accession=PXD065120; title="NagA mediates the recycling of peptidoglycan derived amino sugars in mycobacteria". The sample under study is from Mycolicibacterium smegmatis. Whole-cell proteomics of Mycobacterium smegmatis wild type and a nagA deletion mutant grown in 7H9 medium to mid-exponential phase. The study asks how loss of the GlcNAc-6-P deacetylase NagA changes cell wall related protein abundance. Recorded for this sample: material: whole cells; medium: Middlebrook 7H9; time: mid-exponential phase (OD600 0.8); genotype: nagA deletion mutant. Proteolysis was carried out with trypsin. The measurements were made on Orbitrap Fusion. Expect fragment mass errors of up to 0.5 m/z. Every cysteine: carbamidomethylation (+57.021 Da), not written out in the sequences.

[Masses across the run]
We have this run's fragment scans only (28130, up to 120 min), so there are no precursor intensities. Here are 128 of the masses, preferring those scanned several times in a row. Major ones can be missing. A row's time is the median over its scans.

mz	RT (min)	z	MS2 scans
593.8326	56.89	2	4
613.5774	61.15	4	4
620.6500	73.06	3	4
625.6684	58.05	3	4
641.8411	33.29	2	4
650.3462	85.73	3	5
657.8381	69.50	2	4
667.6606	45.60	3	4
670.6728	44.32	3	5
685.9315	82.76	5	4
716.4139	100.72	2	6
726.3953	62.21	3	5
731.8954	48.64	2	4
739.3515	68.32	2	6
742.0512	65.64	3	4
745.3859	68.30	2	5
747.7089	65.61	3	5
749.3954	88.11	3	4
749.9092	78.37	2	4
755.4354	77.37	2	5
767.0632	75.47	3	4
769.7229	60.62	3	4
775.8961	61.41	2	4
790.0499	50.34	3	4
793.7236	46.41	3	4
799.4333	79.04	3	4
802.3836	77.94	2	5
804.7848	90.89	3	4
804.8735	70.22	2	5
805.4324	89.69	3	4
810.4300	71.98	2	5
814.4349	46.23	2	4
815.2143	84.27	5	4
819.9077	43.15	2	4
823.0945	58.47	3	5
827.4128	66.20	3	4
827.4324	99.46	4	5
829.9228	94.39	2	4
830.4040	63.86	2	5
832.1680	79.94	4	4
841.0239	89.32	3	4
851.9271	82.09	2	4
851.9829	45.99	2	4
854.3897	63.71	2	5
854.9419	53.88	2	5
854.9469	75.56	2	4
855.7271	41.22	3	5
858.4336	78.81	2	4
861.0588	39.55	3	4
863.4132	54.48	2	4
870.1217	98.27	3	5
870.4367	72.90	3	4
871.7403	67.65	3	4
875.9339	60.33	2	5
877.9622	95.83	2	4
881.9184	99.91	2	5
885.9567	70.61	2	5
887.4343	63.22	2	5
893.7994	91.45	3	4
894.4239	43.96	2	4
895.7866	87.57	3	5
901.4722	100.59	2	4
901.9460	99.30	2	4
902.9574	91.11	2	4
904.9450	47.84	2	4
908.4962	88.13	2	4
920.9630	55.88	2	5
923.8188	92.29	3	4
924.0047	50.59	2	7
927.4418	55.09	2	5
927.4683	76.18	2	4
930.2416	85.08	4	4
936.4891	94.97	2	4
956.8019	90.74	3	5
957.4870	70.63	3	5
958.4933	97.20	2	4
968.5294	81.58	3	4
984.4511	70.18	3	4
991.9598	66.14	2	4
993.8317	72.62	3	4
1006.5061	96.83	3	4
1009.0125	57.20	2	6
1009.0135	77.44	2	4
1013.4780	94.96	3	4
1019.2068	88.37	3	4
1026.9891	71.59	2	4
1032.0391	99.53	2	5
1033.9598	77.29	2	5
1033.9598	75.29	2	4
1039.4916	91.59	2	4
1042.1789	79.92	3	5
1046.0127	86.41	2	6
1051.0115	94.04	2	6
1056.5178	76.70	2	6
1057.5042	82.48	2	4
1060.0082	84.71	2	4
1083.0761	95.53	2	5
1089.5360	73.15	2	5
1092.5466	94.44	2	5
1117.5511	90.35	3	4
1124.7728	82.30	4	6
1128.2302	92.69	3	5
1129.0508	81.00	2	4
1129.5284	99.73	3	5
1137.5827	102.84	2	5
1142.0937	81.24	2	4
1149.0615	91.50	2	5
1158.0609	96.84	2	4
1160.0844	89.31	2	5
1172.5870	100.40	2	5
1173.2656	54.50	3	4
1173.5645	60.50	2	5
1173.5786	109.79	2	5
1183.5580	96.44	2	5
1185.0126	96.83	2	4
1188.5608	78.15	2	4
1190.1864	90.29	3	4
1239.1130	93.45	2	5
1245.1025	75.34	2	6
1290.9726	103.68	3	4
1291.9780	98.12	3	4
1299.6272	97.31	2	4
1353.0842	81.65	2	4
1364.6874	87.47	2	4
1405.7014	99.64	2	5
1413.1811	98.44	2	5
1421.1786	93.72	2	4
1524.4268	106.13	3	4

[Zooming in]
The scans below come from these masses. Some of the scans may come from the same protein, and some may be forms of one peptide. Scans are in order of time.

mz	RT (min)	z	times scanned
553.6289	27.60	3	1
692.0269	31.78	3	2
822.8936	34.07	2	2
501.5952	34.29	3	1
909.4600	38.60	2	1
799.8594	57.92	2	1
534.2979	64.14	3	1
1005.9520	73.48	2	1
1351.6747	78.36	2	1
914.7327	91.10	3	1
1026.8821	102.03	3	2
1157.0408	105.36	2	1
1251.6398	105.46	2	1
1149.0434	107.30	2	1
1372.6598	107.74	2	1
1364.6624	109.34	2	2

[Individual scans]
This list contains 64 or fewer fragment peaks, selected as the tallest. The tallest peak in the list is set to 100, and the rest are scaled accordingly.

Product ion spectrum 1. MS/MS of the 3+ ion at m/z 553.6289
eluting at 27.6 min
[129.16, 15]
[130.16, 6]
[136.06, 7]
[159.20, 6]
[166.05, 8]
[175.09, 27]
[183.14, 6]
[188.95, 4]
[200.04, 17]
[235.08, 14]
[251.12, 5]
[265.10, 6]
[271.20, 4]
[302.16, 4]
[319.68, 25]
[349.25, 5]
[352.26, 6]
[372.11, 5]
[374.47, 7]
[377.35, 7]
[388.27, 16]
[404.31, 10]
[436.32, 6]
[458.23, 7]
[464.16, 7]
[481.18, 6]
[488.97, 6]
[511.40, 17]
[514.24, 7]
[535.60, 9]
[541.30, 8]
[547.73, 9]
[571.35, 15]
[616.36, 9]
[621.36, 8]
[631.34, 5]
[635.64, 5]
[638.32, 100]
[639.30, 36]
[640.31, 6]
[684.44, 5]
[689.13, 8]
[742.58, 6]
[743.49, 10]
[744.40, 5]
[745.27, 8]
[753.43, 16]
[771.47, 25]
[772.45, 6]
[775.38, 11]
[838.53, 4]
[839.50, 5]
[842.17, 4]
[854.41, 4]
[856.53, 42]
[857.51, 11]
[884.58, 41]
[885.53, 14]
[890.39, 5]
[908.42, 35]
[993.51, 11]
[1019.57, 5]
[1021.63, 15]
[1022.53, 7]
Proposed sequence: RDSVILSLHPHNDR, high, 99%
Source protein: 2-isopropylmalate synthase (leuA, I7GGA0)
Peaks accounted for:
mz,ion
175.09,y(1)
404.31,y(3)
541.30,y(4)
271.20,y(4) 2+
638.32,y(5)
319.68,y(5) 2+
775.38,y(6)
388.27,y(6) 2+
458.23,b(4)
571.35,b(5)
684.44,b(6)
771.47,b(7)
884.58,b(8)
1021.63,b(9)
511.40,b(9) 2+
621.36,y(5)-NH3
753.43,b(7)-H2O
129.16,a(1)
547.73,precursor-H2O 3+
639.30,y(5) iso1
772.45,b(7) iso1
885.53,b(8) iso1
1022.53,b(9) iso1

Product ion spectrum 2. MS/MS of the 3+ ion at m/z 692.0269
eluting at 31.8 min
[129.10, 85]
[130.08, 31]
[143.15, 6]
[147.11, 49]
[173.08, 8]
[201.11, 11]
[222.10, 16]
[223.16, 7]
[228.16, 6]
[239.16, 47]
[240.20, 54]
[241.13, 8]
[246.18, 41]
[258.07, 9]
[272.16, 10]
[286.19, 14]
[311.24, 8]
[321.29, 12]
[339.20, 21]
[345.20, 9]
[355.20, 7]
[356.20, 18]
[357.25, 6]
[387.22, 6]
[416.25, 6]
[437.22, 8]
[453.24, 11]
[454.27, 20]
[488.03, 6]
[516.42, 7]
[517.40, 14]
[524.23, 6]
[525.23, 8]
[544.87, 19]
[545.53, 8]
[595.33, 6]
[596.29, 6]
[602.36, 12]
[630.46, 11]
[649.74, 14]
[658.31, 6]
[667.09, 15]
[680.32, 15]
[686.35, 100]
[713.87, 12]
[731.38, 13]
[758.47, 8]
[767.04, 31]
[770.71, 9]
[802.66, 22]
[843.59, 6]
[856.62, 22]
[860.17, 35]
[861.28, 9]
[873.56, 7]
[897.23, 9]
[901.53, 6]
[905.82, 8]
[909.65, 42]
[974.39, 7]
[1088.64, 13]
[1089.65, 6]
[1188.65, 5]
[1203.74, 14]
Proposed sequence: QKVDAAEEDGGTDKITAVVK, high, 99%
Source protein: 2-isopropylmalate synthase (leuA, I7GGA0)
Peaks accounted for:
mz,ion
147.11,y(1)
246.18,y(2)
345.20,y(3)
173.08,y(3) 2+
416.25,y(4)
517.40,y(5)
630.46,y(6)
758.47,y(7)
873.56,y(8)
437.22,y(8) 2+
516.42,y(10) 2+
1088.64,y(11)
544.87,y(11) 2+
1203.74,y(12)
602.36,y(12) 2+
667.09,y(13) 2+
731.38,y(14) 2+
767.04,y(15) 2+
802.66,y(16) 2+
860.17,y(17) 2+
909.65,y(18) 2+
356.20,b(3)
228.16,y(2)-H2O
239.16,b(2)-H2O
240.20,b(2)-NH3
339.20,b(3)-NH3
453.24,b(4)-H2O
454.27,b(4)-NH3
524.23,b(5)-H2O
525.23,b(5)-NH3
595.33,b(6)-H2O
713.87,b(14)-H2O 2+
129.10,y(1)-H2O or b(2) 2+
649.74,b(13)-H2O 2+ or y(19) 3+
686.35,precursor-H2O 3+
357.25,b(3) iso1
1089.65,y(11) iso1

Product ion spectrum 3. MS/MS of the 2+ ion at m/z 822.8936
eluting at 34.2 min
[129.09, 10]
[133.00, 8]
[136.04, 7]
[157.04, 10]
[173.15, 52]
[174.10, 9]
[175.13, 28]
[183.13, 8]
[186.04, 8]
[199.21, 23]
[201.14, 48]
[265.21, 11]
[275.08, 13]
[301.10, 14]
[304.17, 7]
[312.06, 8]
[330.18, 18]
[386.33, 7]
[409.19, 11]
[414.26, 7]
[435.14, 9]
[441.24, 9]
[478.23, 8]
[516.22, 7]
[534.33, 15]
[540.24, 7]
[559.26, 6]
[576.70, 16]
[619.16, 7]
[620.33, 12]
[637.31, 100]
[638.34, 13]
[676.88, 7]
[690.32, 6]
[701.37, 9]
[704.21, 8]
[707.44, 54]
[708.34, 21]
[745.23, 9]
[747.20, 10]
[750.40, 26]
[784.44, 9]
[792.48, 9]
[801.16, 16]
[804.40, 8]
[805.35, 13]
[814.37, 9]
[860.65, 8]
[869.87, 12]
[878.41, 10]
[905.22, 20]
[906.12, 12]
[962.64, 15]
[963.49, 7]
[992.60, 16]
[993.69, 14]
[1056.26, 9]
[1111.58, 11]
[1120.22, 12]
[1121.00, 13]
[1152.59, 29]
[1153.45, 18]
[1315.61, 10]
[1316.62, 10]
Proposed sequence: TVEYCNQLPVHER, high, 99%
Source protein: 2-isopropylmalate synthase (leuA, I7GGA0)
Peaks accounted for:
mz,ion
175.13,y(1)
304.17,y(2)
441.24,y(3)
540.24,y(4)
637.31,y(5)
750.40,y(6)
878.41,y(7)
992.60,y(8)
1152.59,y(9)
576.70,y(9) 2+
1315.61,y(10)
201.14,b(2)
330.18,b(3)
157.04,y(1)-H2O
620.33,y(5)-NH3
183.13,b(2)-H2O
312.06,b(3)-H2O
173.15,a(2)
136.04,immonium Y
638.34,y(5) iso1
1153.45,y(9) iso1
1316.62,y(10) iso1

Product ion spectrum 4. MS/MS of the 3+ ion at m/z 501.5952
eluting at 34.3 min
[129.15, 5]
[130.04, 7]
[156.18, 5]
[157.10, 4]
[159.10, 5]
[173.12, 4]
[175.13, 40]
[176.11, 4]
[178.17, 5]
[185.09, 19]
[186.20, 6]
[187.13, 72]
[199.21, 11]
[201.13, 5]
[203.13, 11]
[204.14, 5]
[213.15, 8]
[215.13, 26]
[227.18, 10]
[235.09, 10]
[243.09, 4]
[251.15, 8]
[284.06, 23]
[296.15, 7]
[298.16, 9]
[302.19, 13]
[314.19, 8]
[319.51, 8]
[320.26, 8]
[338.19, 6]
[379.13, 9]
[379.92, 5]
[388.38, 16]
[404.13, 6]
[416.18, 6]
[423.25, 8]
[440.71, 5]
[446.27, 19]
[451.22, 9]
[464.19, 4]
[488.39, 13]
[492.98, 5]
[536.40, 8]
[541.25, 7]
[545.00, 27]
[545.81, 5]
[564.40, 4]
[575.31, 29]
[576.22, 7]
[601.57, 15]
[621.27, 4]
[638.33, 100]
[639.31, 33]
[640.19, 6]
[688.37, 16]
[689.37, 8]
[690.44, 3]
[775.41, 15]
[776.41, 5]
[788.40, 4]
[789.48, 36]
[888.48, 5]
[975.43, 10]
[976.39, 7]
Compared with scan 1, the neutral mass is about 156.10 Da lighter. Shared peaks include scan 1's y(1), y(3), y(4), y(5), y(6) and y(6) 2+. Shifted by that mass: scan 1's b(4) to 302.19 (b(3) here).
Proposed sequence: DSVILSLHPHNDR, high, 99%
Source protein: 2-isopropylmalate synthase (leuA, I7GGA0)
Peaks accounted for:
mz,ion
175.13,y(1)
404.13,y(3)
541.25,y(4)
638.33,y(5)
775.41,y(6)
388.38,y(6) 2+
888.48,y(7)
975.43,y(8)
488.39,y(8) 2+
545.00,y(9) 2+
601.57,y(10) 2+
203.13,b(2)
302.19,b(3)
621.27,y(5)-NH3
185.09,b(2)-H2O
284.06,b(3)-H2O
639.31,y(5) iso1
776.41,y(6) iso1
976.39,y(8) iso1

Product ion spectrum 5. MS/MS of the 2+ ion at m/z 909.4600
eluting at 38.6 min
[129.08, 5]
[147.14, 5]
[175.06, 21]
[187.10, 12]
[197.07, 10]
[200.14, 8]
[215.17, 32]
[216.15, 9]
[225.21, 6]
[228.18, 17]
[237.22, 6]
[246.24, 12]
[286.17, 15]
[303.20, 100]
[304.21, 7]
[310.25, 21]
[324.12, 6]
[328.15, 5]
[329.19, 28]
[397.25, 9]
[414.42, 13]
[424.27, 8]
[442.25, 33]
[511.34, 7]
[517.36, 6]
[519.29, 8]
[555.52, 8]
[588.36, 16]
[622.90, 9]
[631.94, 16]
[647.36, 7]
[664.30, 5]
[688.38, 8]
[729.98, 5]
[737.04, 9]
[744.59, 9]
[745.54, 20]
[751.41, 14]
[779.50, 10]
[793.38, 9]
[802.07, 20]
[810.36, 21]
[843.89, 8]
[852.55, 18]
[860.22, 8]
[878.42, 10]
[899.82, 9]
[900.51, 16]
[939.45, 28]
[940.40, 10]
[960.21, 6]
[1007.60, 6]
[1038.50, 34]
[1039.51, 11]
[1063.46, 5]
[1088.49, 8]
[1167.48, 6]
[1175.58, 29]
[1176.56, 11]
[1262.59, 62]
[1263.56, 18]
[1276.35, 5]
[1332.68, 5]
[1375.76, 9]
Compared with scan 2, the neutral mass is about 256.15 Da lighter. The peaks in common include that scan's y(1), y(2), y(5), y(11) and y(17) 2+.
Proposed sequence: VDAAEEDGGTDKITAVVK, high, 99%
Source protein: 2-isopropylmalate synthase (leuA, I7GGA0)
Peaks accounted for:
mz,ion
147.14,y(1)
246.24,y(2)
517.36,y(5)
1088.49,y(11)
1332.68,y(13)
860.22,y(17) 2+
215.17,b(2)
286.17,b(3)
129.08,y(1)-H2O
228.18,y(2)-H2O
328.15,y(3)-NH3
197.07,b(2)-H2O
187.10,a(2)
329.19,a(4)
900.51,precursor-H2O 2+

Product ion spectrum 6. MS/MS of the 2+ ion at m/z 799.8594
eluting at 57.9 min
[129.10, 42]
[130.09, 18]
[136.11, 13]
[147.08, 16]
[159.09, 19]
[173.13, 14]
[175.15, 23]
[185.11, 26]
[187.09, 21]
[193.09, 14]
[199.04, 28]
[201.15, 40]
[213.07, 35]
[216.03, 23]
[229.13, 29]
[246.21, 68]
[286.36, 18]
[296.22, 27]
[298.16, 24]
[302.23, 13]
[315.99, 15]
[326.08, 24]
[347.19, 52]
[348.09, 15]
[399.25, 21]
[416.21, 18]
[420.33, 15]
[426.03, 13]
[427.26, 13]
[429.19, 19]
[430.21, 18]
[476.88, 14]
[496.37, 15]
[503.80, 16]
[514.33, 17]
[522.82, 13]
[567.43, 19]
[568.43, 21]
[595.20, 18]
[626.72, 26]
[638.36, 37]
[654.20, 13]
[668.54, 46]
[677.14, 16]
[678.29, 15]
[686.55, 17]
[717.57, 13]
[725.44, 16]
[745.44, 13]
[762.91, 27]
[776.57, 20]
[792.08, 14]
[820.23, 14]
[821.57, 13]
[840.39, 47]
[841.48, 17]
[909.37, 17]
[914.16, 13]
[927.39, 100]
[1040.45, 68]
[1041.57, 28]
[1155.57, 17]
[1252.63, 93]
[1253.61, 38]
Proposed sequence: MNTPDISSDAFSTGR, high, 99%
Source protein: 2-isopropylmalate synthase (leuA, I7GGA0)
Peaks accounted for:
mz,ion
175.15,y(1)
420.33,y(4)
567.43,y(5)
638.36,y(6)
840.39,y(8)
927.39,y(9)
1040.45,y(10)
1155.57,y(11)
1252.63,y(12)
246.21,b(2)
347.19,b(3)
668.54,y(13)-H2O 2+
229.13,b(2)-NH3
427.26,b(4)-NH3
416.21,a(4)
841.48,y(8) iso1
1041.57,y(10) iso1
1253.61,y(12) iso1

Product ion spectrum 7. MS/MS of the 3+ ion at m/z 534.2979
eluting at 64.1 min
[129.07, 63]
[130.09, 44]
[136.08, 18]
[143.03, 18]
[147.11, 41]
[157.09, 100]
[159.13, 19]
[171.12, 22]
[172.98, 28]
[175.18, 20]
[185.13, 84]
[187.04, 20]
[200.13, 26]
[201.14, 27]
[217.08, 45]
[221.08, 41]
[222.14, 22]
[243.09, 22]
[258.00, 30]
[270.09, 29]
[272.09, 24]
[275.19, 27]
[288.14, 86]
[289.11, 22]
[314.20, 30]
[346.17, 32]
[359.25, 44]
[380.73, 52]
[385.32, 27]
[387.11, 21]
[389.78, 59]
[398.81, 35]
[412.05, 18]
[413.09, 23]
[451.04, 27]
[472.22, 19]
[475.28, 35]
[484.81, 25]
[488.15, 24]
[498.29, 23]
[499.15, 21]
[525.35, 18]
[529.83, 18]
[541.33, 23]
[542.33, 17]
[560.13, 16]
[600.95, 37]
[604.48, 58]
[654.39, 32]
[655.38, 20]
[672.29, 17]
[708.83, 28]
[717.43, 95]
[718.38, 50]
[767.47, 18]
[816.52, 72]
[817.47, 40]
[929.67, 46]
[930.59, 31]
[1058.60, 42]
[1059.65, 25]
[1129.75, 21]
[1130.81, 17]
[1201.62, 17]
Proposed sequence: IATDAAELVLEEAKK, high, 99%
Source protein: 2-isopropylmalate synthase (leuA, I7GGA0)
Peaks accounted for:
mz,ion
147.11,y(1)
275.19,y(2)
346.17,y(3)
475.28,y(4)
604.48,y(5)
717.43,y(6)
359.25,y(6) 2+
816.52,y(7)
929.67,y(8)
1058.60,y(9)
529.83,y(9) 2+
1129.75,y(10)
600.95,y(11) 2+
708.83,y(13) 2+
185.13,b(2)
201.14,b(4) 2+
472.22,b(5)
672.29,b(7)
129.07,y(1)-H2O
525.35,b(6)-H2O
157.09,a(2)
718.38,y(6) iso1
817.47,y(7) iso1
930.59,y(8) iso1
1059.65,y(9) iso1
1130.81,y(10) iso1

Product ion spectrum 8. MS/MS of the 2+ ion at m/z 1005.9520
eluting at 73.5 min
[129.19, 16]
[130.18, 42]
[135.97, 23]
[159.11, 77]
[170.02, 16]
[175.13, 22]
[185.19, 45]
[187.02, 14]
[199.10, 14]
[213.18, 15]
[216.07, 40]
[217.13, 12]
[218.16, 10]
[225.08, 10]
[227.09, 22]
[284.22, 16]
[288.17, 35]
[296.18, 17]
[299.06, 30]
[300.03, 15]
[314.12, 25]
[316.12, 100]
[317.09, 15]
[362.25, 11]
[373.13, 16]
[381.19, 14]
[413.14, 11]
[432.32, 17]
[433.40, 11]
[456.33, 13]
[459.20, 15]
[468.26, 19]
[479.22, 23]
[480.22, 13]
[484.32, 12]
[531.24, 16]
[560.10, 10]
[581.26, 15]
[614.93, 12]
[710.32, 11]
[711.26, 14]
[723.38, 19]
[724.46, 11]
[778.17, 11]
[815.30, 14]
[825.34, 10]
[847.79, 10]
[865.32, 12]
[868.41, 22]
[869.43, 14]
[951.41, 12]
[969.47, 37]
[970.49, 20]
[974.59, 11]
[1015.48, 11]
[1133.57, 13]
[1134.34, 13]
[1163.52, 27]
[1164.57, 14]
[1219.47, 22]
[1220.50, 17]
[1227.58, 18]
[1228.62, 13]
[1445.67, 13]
Proposed sequence: WEYSPESYTGTELSYAK, high, 99%
Source protein: 2-isopropylmalate synthase (leuA, I7GGA0)
Peaks accounted for:
mz,ion
218.16,y(2)
381.19,y(3)
468.26,y(4)
581.26,y(5)
710.32,y(6)
868.41,y(8)
969.47,y(9)
1219.47,y(11)
1445.67,y(13)
723.38,y(13) 2+
316.12,b(2)
479.22,b(3)
288.17,a(2)
135.97,immonium Y
869.43,y(8) iso1
970.49,y(9) iso1
1220.50,y(11) iso1

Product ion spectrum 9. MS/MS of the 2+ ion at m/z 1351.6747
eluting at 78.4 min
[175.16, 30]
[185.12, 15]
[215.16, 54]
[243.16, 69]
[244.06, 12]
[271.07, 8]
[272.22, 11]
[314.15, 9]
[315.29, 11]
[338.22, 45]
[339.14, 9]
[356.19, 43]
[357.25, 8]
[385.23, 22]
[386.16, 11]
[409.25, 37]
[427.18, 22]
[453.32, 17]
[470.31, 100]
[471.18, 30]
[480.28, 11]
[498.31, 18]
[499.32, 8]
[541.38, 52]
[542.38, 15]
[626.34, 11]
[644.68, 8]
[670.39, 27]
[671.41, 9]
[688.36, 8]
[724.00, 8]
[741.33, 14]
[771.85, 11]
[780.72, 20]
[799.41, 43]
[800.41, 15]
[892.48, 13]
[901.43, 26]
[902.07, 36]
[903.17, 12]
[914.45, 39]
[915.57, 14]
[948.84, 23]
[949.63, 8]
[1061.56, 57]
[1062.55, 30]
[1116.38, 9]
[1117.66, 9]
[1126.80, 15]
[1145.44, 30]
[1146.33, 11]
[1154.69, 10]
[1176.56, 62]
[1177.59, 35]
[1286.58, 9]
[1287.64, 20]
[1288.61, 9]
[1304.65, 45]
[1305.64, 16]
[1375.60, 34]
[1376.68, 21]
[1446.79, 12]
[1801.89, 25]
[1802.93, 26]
Proposed sequence: QLLDALLM[Oxidation]VSGNDAANMLADMLGGPR, very low, 15%; alternatively RLNDTYGRELGEPFTTAGLCLYR, very low, 15%
Source protein: D-alanyl-D-alanine carboxypeptidase (MSMEG_2432, A0QV34), if the peptide is right
Peaks accounted for, taking the likeliest candidate:
mz,ion
175.16,y(1)
272.22,y(2)
1287.64,y(25) 2+
470.31,b(4)
541.38,b(5)
914.45,b(8)
799.41,y(8)-NH3
338.22,b(3)-NH3
453.32,b(4)-NH3
626.34,a(6)
471.18,b(4) iso1
542.38,b(5) iso1
800.41,y(8)-NH3 iso1
915.57,b(8) iso1

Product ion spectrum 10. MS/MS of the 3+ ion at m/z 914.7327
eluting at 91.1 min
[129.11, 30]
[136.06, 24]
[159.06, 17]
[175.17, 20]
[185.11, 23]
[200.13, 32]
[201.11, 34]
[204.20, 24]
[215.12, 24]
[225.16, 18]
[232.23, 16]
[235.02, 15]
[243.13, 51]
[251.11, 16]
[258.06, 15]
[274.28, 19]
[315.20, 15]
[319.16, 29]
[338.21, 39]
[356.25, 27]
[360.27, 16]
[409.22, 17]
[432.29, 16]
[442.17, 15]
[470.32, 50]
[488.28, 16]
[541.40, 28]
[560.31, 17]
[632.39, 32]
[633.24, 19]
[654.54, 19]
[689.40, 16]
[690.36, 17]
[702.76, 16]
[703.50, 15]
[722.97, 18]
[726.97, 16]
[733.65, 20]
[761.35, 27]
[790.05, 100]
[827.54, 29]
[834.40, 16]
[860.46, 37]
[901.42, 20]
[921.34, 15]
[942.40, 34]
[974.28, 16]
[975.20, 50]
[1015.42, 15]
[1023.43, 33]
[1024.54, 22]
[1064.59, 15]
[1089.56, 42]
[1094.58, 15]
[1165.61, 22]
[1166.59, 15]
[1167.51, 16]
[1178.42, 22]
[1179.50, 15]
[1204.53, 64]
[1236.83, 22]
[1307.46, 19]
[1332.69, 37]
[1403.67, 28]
Proposed sequence: DYSEHAMSAGEEAQAAAYVEAEIDGK, high, 99%
Source protein: 2-isopropylmalate synthase (leuA, I7GGA0)
Peaks accounted for:
mz,ion
204.20,y(2)
319.16,y(3)
432.29,y(4)
632.39,y(6)
761.35,y(7)
860.46,y(8)
1023.43,y(9)
1094.58,y(10)
1165.61,y(11)
834.40,b(7)
921.34,b(8)
1178.42,b(11)
1307.46,b(12)
654.54,b(12) 2+
129.11,y(1)-H2O
251.11,a(2)
338.21,a(3)
136.06,immonium Y
1024.54,y(9) iso1
1166.59,y(11) iso1
1179.50,b(11) iso1

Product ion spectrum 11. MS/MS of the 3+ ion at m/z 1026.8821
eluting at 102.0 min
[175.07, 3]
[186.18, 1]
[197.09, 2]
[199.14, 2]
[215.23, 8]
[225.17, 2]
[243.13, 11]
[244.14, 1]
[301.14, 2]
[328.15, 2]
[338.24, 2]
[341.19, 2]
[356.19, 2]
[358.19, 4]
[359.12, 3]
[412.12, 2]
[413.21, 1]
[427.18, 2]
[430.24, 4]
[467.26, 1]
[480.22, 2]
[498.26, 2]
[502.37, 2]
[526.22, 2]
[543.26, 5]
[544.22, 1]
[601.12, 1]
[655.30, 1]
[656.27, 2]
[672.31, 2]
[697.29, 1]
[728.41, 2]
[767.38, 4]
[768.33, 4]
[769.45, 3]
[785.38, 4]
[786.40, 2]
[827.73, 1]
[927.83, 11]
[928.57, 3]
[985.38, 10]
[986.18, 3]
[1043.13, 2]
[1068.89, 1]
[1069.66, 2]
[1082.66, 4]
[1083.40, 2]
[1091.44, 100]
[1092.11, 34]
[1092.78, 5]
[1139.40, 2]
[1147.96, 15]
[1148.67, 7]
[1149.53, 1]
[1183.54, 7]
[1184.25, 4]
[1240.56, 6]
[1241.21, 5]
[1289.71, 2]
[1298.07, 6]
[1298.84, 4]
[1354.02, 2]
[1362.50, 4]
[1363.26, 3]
Proposed sequence: EIIEDNAIPDDVTIQVLTQSRPELITR, high, 99%
Source protein: 2-isopropylmalate synthase (leuA, I7GGA0)
Peaks accounted for:
mz,ion
175.07,y(1)
502.37,y(4)
927.83,y(16) 2+
985.38,y(17) 2+
1091.44,y(19) 2+
1147.96,y(20) 2+
1362.50,y(24) 2+
243.13,b(2)
356.19,b(3)
785.38,b(7)
767.38,b(7)-H2O
215.23,a(2)
328.15,a(3)
786.40,b(7) iso1

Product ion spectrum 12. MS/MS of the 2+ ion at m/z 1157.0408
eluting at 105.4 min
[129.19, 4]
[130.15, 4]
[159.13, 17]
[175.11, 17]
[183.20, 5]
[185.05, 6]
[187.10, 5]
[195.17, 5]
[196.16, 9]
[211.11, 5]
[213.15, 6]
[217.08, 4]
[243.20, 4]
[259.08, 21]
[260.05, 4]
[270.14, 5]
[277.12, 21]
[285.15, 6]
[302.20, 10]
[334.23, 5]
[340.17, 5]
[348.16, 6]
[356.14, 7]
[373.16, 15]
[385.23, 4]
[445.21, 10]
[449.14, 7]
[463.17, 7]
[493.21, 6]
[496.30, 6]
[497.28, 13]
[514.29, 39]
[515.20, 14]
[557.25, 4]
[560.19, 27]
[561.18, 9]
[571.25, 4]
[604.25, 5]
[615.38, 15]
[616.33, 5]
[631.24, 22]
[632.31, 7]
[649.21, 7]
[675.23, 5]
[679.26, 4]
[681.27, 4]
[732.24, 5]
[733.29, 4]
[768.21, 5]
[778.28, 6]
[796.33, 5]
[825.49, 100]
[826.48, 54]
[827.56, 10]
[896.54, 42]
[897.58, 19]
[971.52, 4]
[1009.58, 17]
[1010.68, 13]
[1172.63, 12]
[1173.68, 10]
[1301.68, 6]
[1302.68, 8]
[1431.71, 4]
Proposed sequence: EM[Oxidation]WDAFSEEYLAPITPLER, high, 99%
Source protein: 2-isopropylmalate synthase (leuA, I7GGA0)
Peaks accounted for:
mz,ion
175.11,y(1)
514.29,y(4)
615.38,y(5)
825.49,y(7)
896.54,y(8)
1009.58,y(9)
1172.63,y(10)
1301.68,y(11)
277.12,b(2)
463.17,b(3)
649.21,b(5)
796.33,b(6)
497.28,y(4)-NH3
259.08,b(2)-H2O
445.21,b(3)-H2O
560.19,b(4)-H2O
631.24,b(5)-H2O
778.28,b(6)-H2O
768.21,a(6)
159.13,immonium W
515.20,y(4) iso1
561.18,b(4)-H2O iso1
616.33,y(5) iso1
632.31,b(5)-H2O iso1
826.48,y(7) iso1
897.58,y(8) iso1
1010.68,y(9) iso1
1173.68,y(10) iso1

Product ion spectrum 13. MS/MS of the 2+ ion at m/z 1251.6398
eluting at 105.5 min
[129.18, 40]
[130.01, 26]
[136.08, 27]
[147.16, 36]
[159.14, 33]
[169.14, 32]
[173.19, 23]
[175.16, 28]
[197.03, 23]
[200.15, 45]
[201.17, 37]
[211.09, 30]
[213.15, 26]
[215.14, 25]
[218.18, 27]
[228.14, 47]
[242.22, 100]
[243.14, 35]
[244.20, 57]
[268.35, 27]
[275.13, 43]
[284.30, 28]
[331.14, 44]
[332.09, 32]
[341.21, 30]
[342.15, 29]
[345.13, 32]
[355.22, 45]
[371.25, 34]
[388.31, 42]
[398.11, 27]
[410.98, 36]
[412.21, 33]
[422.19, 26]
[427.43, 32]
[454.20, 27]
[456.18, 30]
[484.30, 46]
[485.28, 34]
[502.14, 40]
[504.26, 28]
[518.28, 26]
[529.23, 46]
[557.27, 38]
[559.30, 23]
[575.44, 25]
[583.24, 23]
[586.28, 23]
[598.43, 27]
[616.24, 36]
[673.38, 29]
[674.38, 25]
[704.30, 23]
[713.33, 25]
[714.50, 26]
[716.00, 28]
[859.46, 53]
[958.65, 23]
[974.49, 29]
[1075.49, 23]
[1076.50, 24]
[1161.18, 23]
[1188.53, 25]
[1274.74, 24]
Proposed sequence: LQIEFSQVIQQITDGEGGEVSPK, high, 99%
Source protein: 2-isopropylmalate synthase (leuA, I7GGA0)
Peaks accounted for:
mz,ion
147.16,y(1)
244.20,y(2)
331.14,y(3)
559.30,y(5)
616.24,y(6)
673.38,y(7)
859.46,y(9)
974.49,y(10)
1075.49,y(11)
1188.53,y(12)
242.22,b(2)
355.22,b(3)
484.30,b(4)
129.18,y(1)-H2O
598.43,y(6)-H2O

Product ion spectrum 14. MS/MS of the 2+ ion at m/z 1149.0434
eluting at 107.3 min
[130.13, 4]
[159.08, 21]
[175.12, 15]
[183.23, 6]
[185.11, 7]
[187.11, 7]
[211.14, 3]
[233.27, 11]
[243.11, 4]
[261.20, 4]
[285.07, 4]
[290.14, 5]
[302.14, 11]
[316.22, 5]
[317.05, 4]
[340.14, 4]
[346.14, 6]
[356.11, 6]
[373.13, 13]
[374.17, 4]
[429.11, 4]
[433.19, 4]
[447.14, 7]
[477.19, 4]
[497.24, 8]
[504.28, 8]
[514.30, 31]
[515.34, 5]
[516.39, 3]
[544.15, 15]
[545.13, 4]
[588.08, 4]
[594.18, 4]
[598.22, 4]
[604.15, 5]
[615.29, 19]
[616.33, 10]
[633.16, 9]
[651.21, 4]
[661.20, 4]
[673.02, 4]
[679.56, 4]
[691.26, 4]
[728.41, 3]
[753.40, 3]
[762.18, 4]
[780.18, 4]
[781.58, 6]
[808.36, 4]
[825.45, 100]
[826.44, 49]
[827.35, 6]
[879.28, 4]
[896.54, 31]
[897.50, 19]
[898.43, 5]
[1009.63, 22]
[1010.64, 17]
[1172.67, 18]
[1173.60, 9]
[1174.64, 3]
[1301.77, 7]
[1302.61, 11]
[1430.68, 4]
Against scan 12, this peptide measures about 15.99 Da lighter. The peaks in common include that scan's y(1), y(4), y(7), y(8), y(9), y(10) and y(11). Moved by the same mass: that scan's b(2) to 261.20, b(3) to 447.14, b(5) to 633.16, b(6) to 780.18.
Proposed sequence: EMWDAFSEEYLAPITPLER, high, 99%
Source protein: 2-isopropylmalate synthase (leuA, I7GGA0)
Peaks accounted for:
mz,ion
175.12,y(1)
514.30,y(4)
728.41,y(6)
825.45,y(7)
896.54,y(8)
1009.63,y(9)
1172.67,y(10)
1301.77,y(11)
1430.68,y(12)
261.20,b(2)
447.14,b(3)
633.16,b(5)
780.18,b(6)
497.24,y(4)-NH3
598.22,y(5)-NH3
808.36,y(7)-NH3
243.11,b(2)-H2O
429.11,b(3)-H2O
544.15,b(4)-H2O
233.27,a(2)
615.29,y(5) or b(5)-H2O
159.08,immonium W
515.34,y(4) iso1
826.44,y(7) iso1
897.50,y(8) iso1
1010.64,y(9) iso1
1173.60,y(10) iso1

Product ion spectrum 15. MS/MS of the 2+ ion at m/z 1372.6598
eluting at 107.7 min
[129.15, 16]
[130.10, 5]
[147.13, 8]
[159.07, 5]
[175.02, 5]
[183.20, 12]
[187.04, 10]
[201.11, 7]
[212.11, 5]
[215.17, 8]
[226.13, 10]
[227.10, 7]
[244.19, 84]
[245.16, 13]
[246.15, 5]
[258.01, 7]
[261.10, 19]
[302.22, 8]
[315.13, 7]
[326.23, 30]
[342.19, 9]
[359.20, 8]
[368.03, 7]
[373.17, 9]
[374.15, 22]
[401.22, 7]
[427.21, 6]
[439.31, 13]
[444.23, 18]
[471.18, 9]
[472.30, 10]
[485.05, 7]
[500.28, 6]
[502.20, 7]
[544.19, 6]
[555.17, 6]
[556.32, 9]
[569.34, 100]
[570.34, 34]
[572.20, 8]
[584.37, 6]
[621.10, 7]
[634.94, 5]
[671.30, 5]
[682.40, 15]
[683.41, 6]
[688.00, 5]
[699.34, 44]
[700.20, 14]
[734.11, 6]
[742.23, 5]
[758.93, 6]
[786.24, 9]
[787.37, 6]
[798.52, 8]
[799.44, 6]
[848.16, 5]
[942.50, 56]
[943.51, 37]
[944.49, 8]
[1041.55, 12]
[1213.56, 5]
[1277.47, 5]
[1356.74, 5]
Proposed sequence: VDADAAGADM[Oxidation]DDILWQVPYLPIDPK, high, 99%
Source protein: 2-isopropylmalate synthase (leuA, I7GGA0)
Peaks accounted for:
mz,ion
147.13,y(1)
244.19,y(2)
359.20,y(3)
569.34,y(5)
682.40,y(6)
942.50,y(8)
1041.55,y(9)
215.17,b(2)
401.22,b(4)
671.30,b(8)
786.24,b(9)
129.15,y(1)-H2O
226.13,y(2)-H2O
342.19,y(3)-NH3
187.04,a(2)
258.01,a(3)
373.17,a(4)
444.23,a(5)
572.20,a(7)
472.30,y(4) or b(5)
159.07,immonium W
570.34,y(5) iso1
683.41,y(6) iso1
943.51,y(8) iso1

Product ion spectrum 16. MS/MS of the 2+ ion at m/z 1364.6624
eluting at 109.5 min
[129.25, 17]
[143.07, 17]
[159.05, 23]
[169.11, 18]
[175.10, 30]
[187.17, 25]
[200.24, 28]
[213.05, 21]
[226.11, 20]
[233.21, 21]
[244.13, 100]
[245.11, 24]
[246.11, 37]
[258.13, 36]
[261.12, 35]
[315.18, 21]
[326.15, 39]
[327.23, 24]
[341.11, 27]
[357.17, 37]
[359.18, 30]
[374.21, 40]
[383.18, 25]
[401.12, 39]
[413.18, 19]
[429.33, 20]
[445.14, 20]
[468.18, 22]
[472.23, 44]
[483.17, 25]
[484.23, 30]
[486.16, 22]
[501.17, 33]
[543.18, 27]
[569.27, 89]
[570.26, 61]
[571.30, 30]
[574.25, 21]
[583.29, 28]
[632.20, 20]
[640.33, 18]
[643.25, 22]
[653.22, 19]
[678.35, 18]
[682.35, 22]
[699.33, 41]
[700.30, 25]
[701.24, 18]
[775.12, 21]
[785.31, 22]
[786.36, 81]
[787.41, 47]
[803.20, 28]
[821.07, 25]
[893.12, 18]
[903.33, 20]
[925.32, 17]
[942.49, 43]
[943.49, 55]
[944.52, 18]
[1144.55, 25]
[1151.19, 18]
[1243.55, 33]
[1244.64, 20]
Against scan 15, this peptide measures about 15.99 Da lighter. Recurring here: that scan's b(4), b(9), y(2), y(3), y(5), y(6) and y(8).
Proposed sequence: VDADAAGADMDDILWQVPYLPIDPK, fairly high, 90%
Source protein: 2-isopropylmalate synthase (leuA, I7GGA0)
Peaks accounted for:
mz,ion
244.13,y(2)
359.18,y(3)
472.23,y(4)
569.27,y(5)
682.35,y(6)
942.49,y(8)
401.12,b(4)
543.18,b(6)
786.36,b(9)
226.11,y(2)-H2O
341.11,y(3)-H2O
383.18,b(4)-H2O
653.22,b(8)-H2O
187.17,a(2)
258.13,a(3)
643.25,a(8)
159.05,immonium W
787.41,b(9) iso1

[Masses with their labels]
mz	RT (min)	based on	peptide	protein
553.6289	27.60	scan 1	RDSVILSLHPHNDR	leuA
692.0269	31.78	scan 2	QKVDAAEEDGGTDKITAVVK	leuA
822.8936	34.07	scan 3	TVEYCNQLPVHER	leuA
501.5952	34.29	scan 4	DSVILSLHPHNDR	leuA
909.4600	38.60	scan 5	VDAAEEDGGTDKITAVVK	leuA
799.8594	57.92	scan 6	MNTPDISSDAFSTGR	leuA
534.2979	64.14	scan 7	IATDAAELVLEEAKK	leuA
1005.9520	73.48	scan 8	WEYSPESYTGTELSYAK	leuA
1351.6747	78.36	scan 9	QLLDALLM[Oxidation]VSGNDAANMLADMLGGPR (only a guess)	D-alanyl-D-alanine carboxypeptidase (A0QV34), if the peptide is right
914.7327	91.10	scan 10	DYSEHAMSAGEEAQAAAYVEAEIDGK	leuA
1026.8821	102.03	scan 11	EIIEDNAIPDDVTIQVLTQSRPELITR	leuA
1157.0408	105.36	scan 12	EM[Oxidation]WDAFSEEYLAPITPLER	leuA
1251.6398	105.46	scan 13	LQIEFSQVIQQITDGEGGEVSPK	leuA
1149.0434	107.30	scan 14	EMWDAFSEEYLAPITPLER	leuA
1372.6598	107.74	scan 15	VDADAAGADM[Oxidation]DDILWQVPYLPIDPK	leuA
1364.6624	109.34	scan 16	VDADAAGADMDDILWQVPYLPIDPK	leuA

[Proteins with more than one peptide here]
- Scans 1, 2, 3, 4, 5, 6, 7, 8, 10, 11, 12, 13, 14, 15 and 16: 13 peptides of 2-isopropylmalate synthase (leuA, I7GGA0). These scans cover residues 1-15, 125-151, 189-203, 211-227, 275-288, 349-361, 390-414, 451-492, 495-514 and 548-573 of its 602 residues.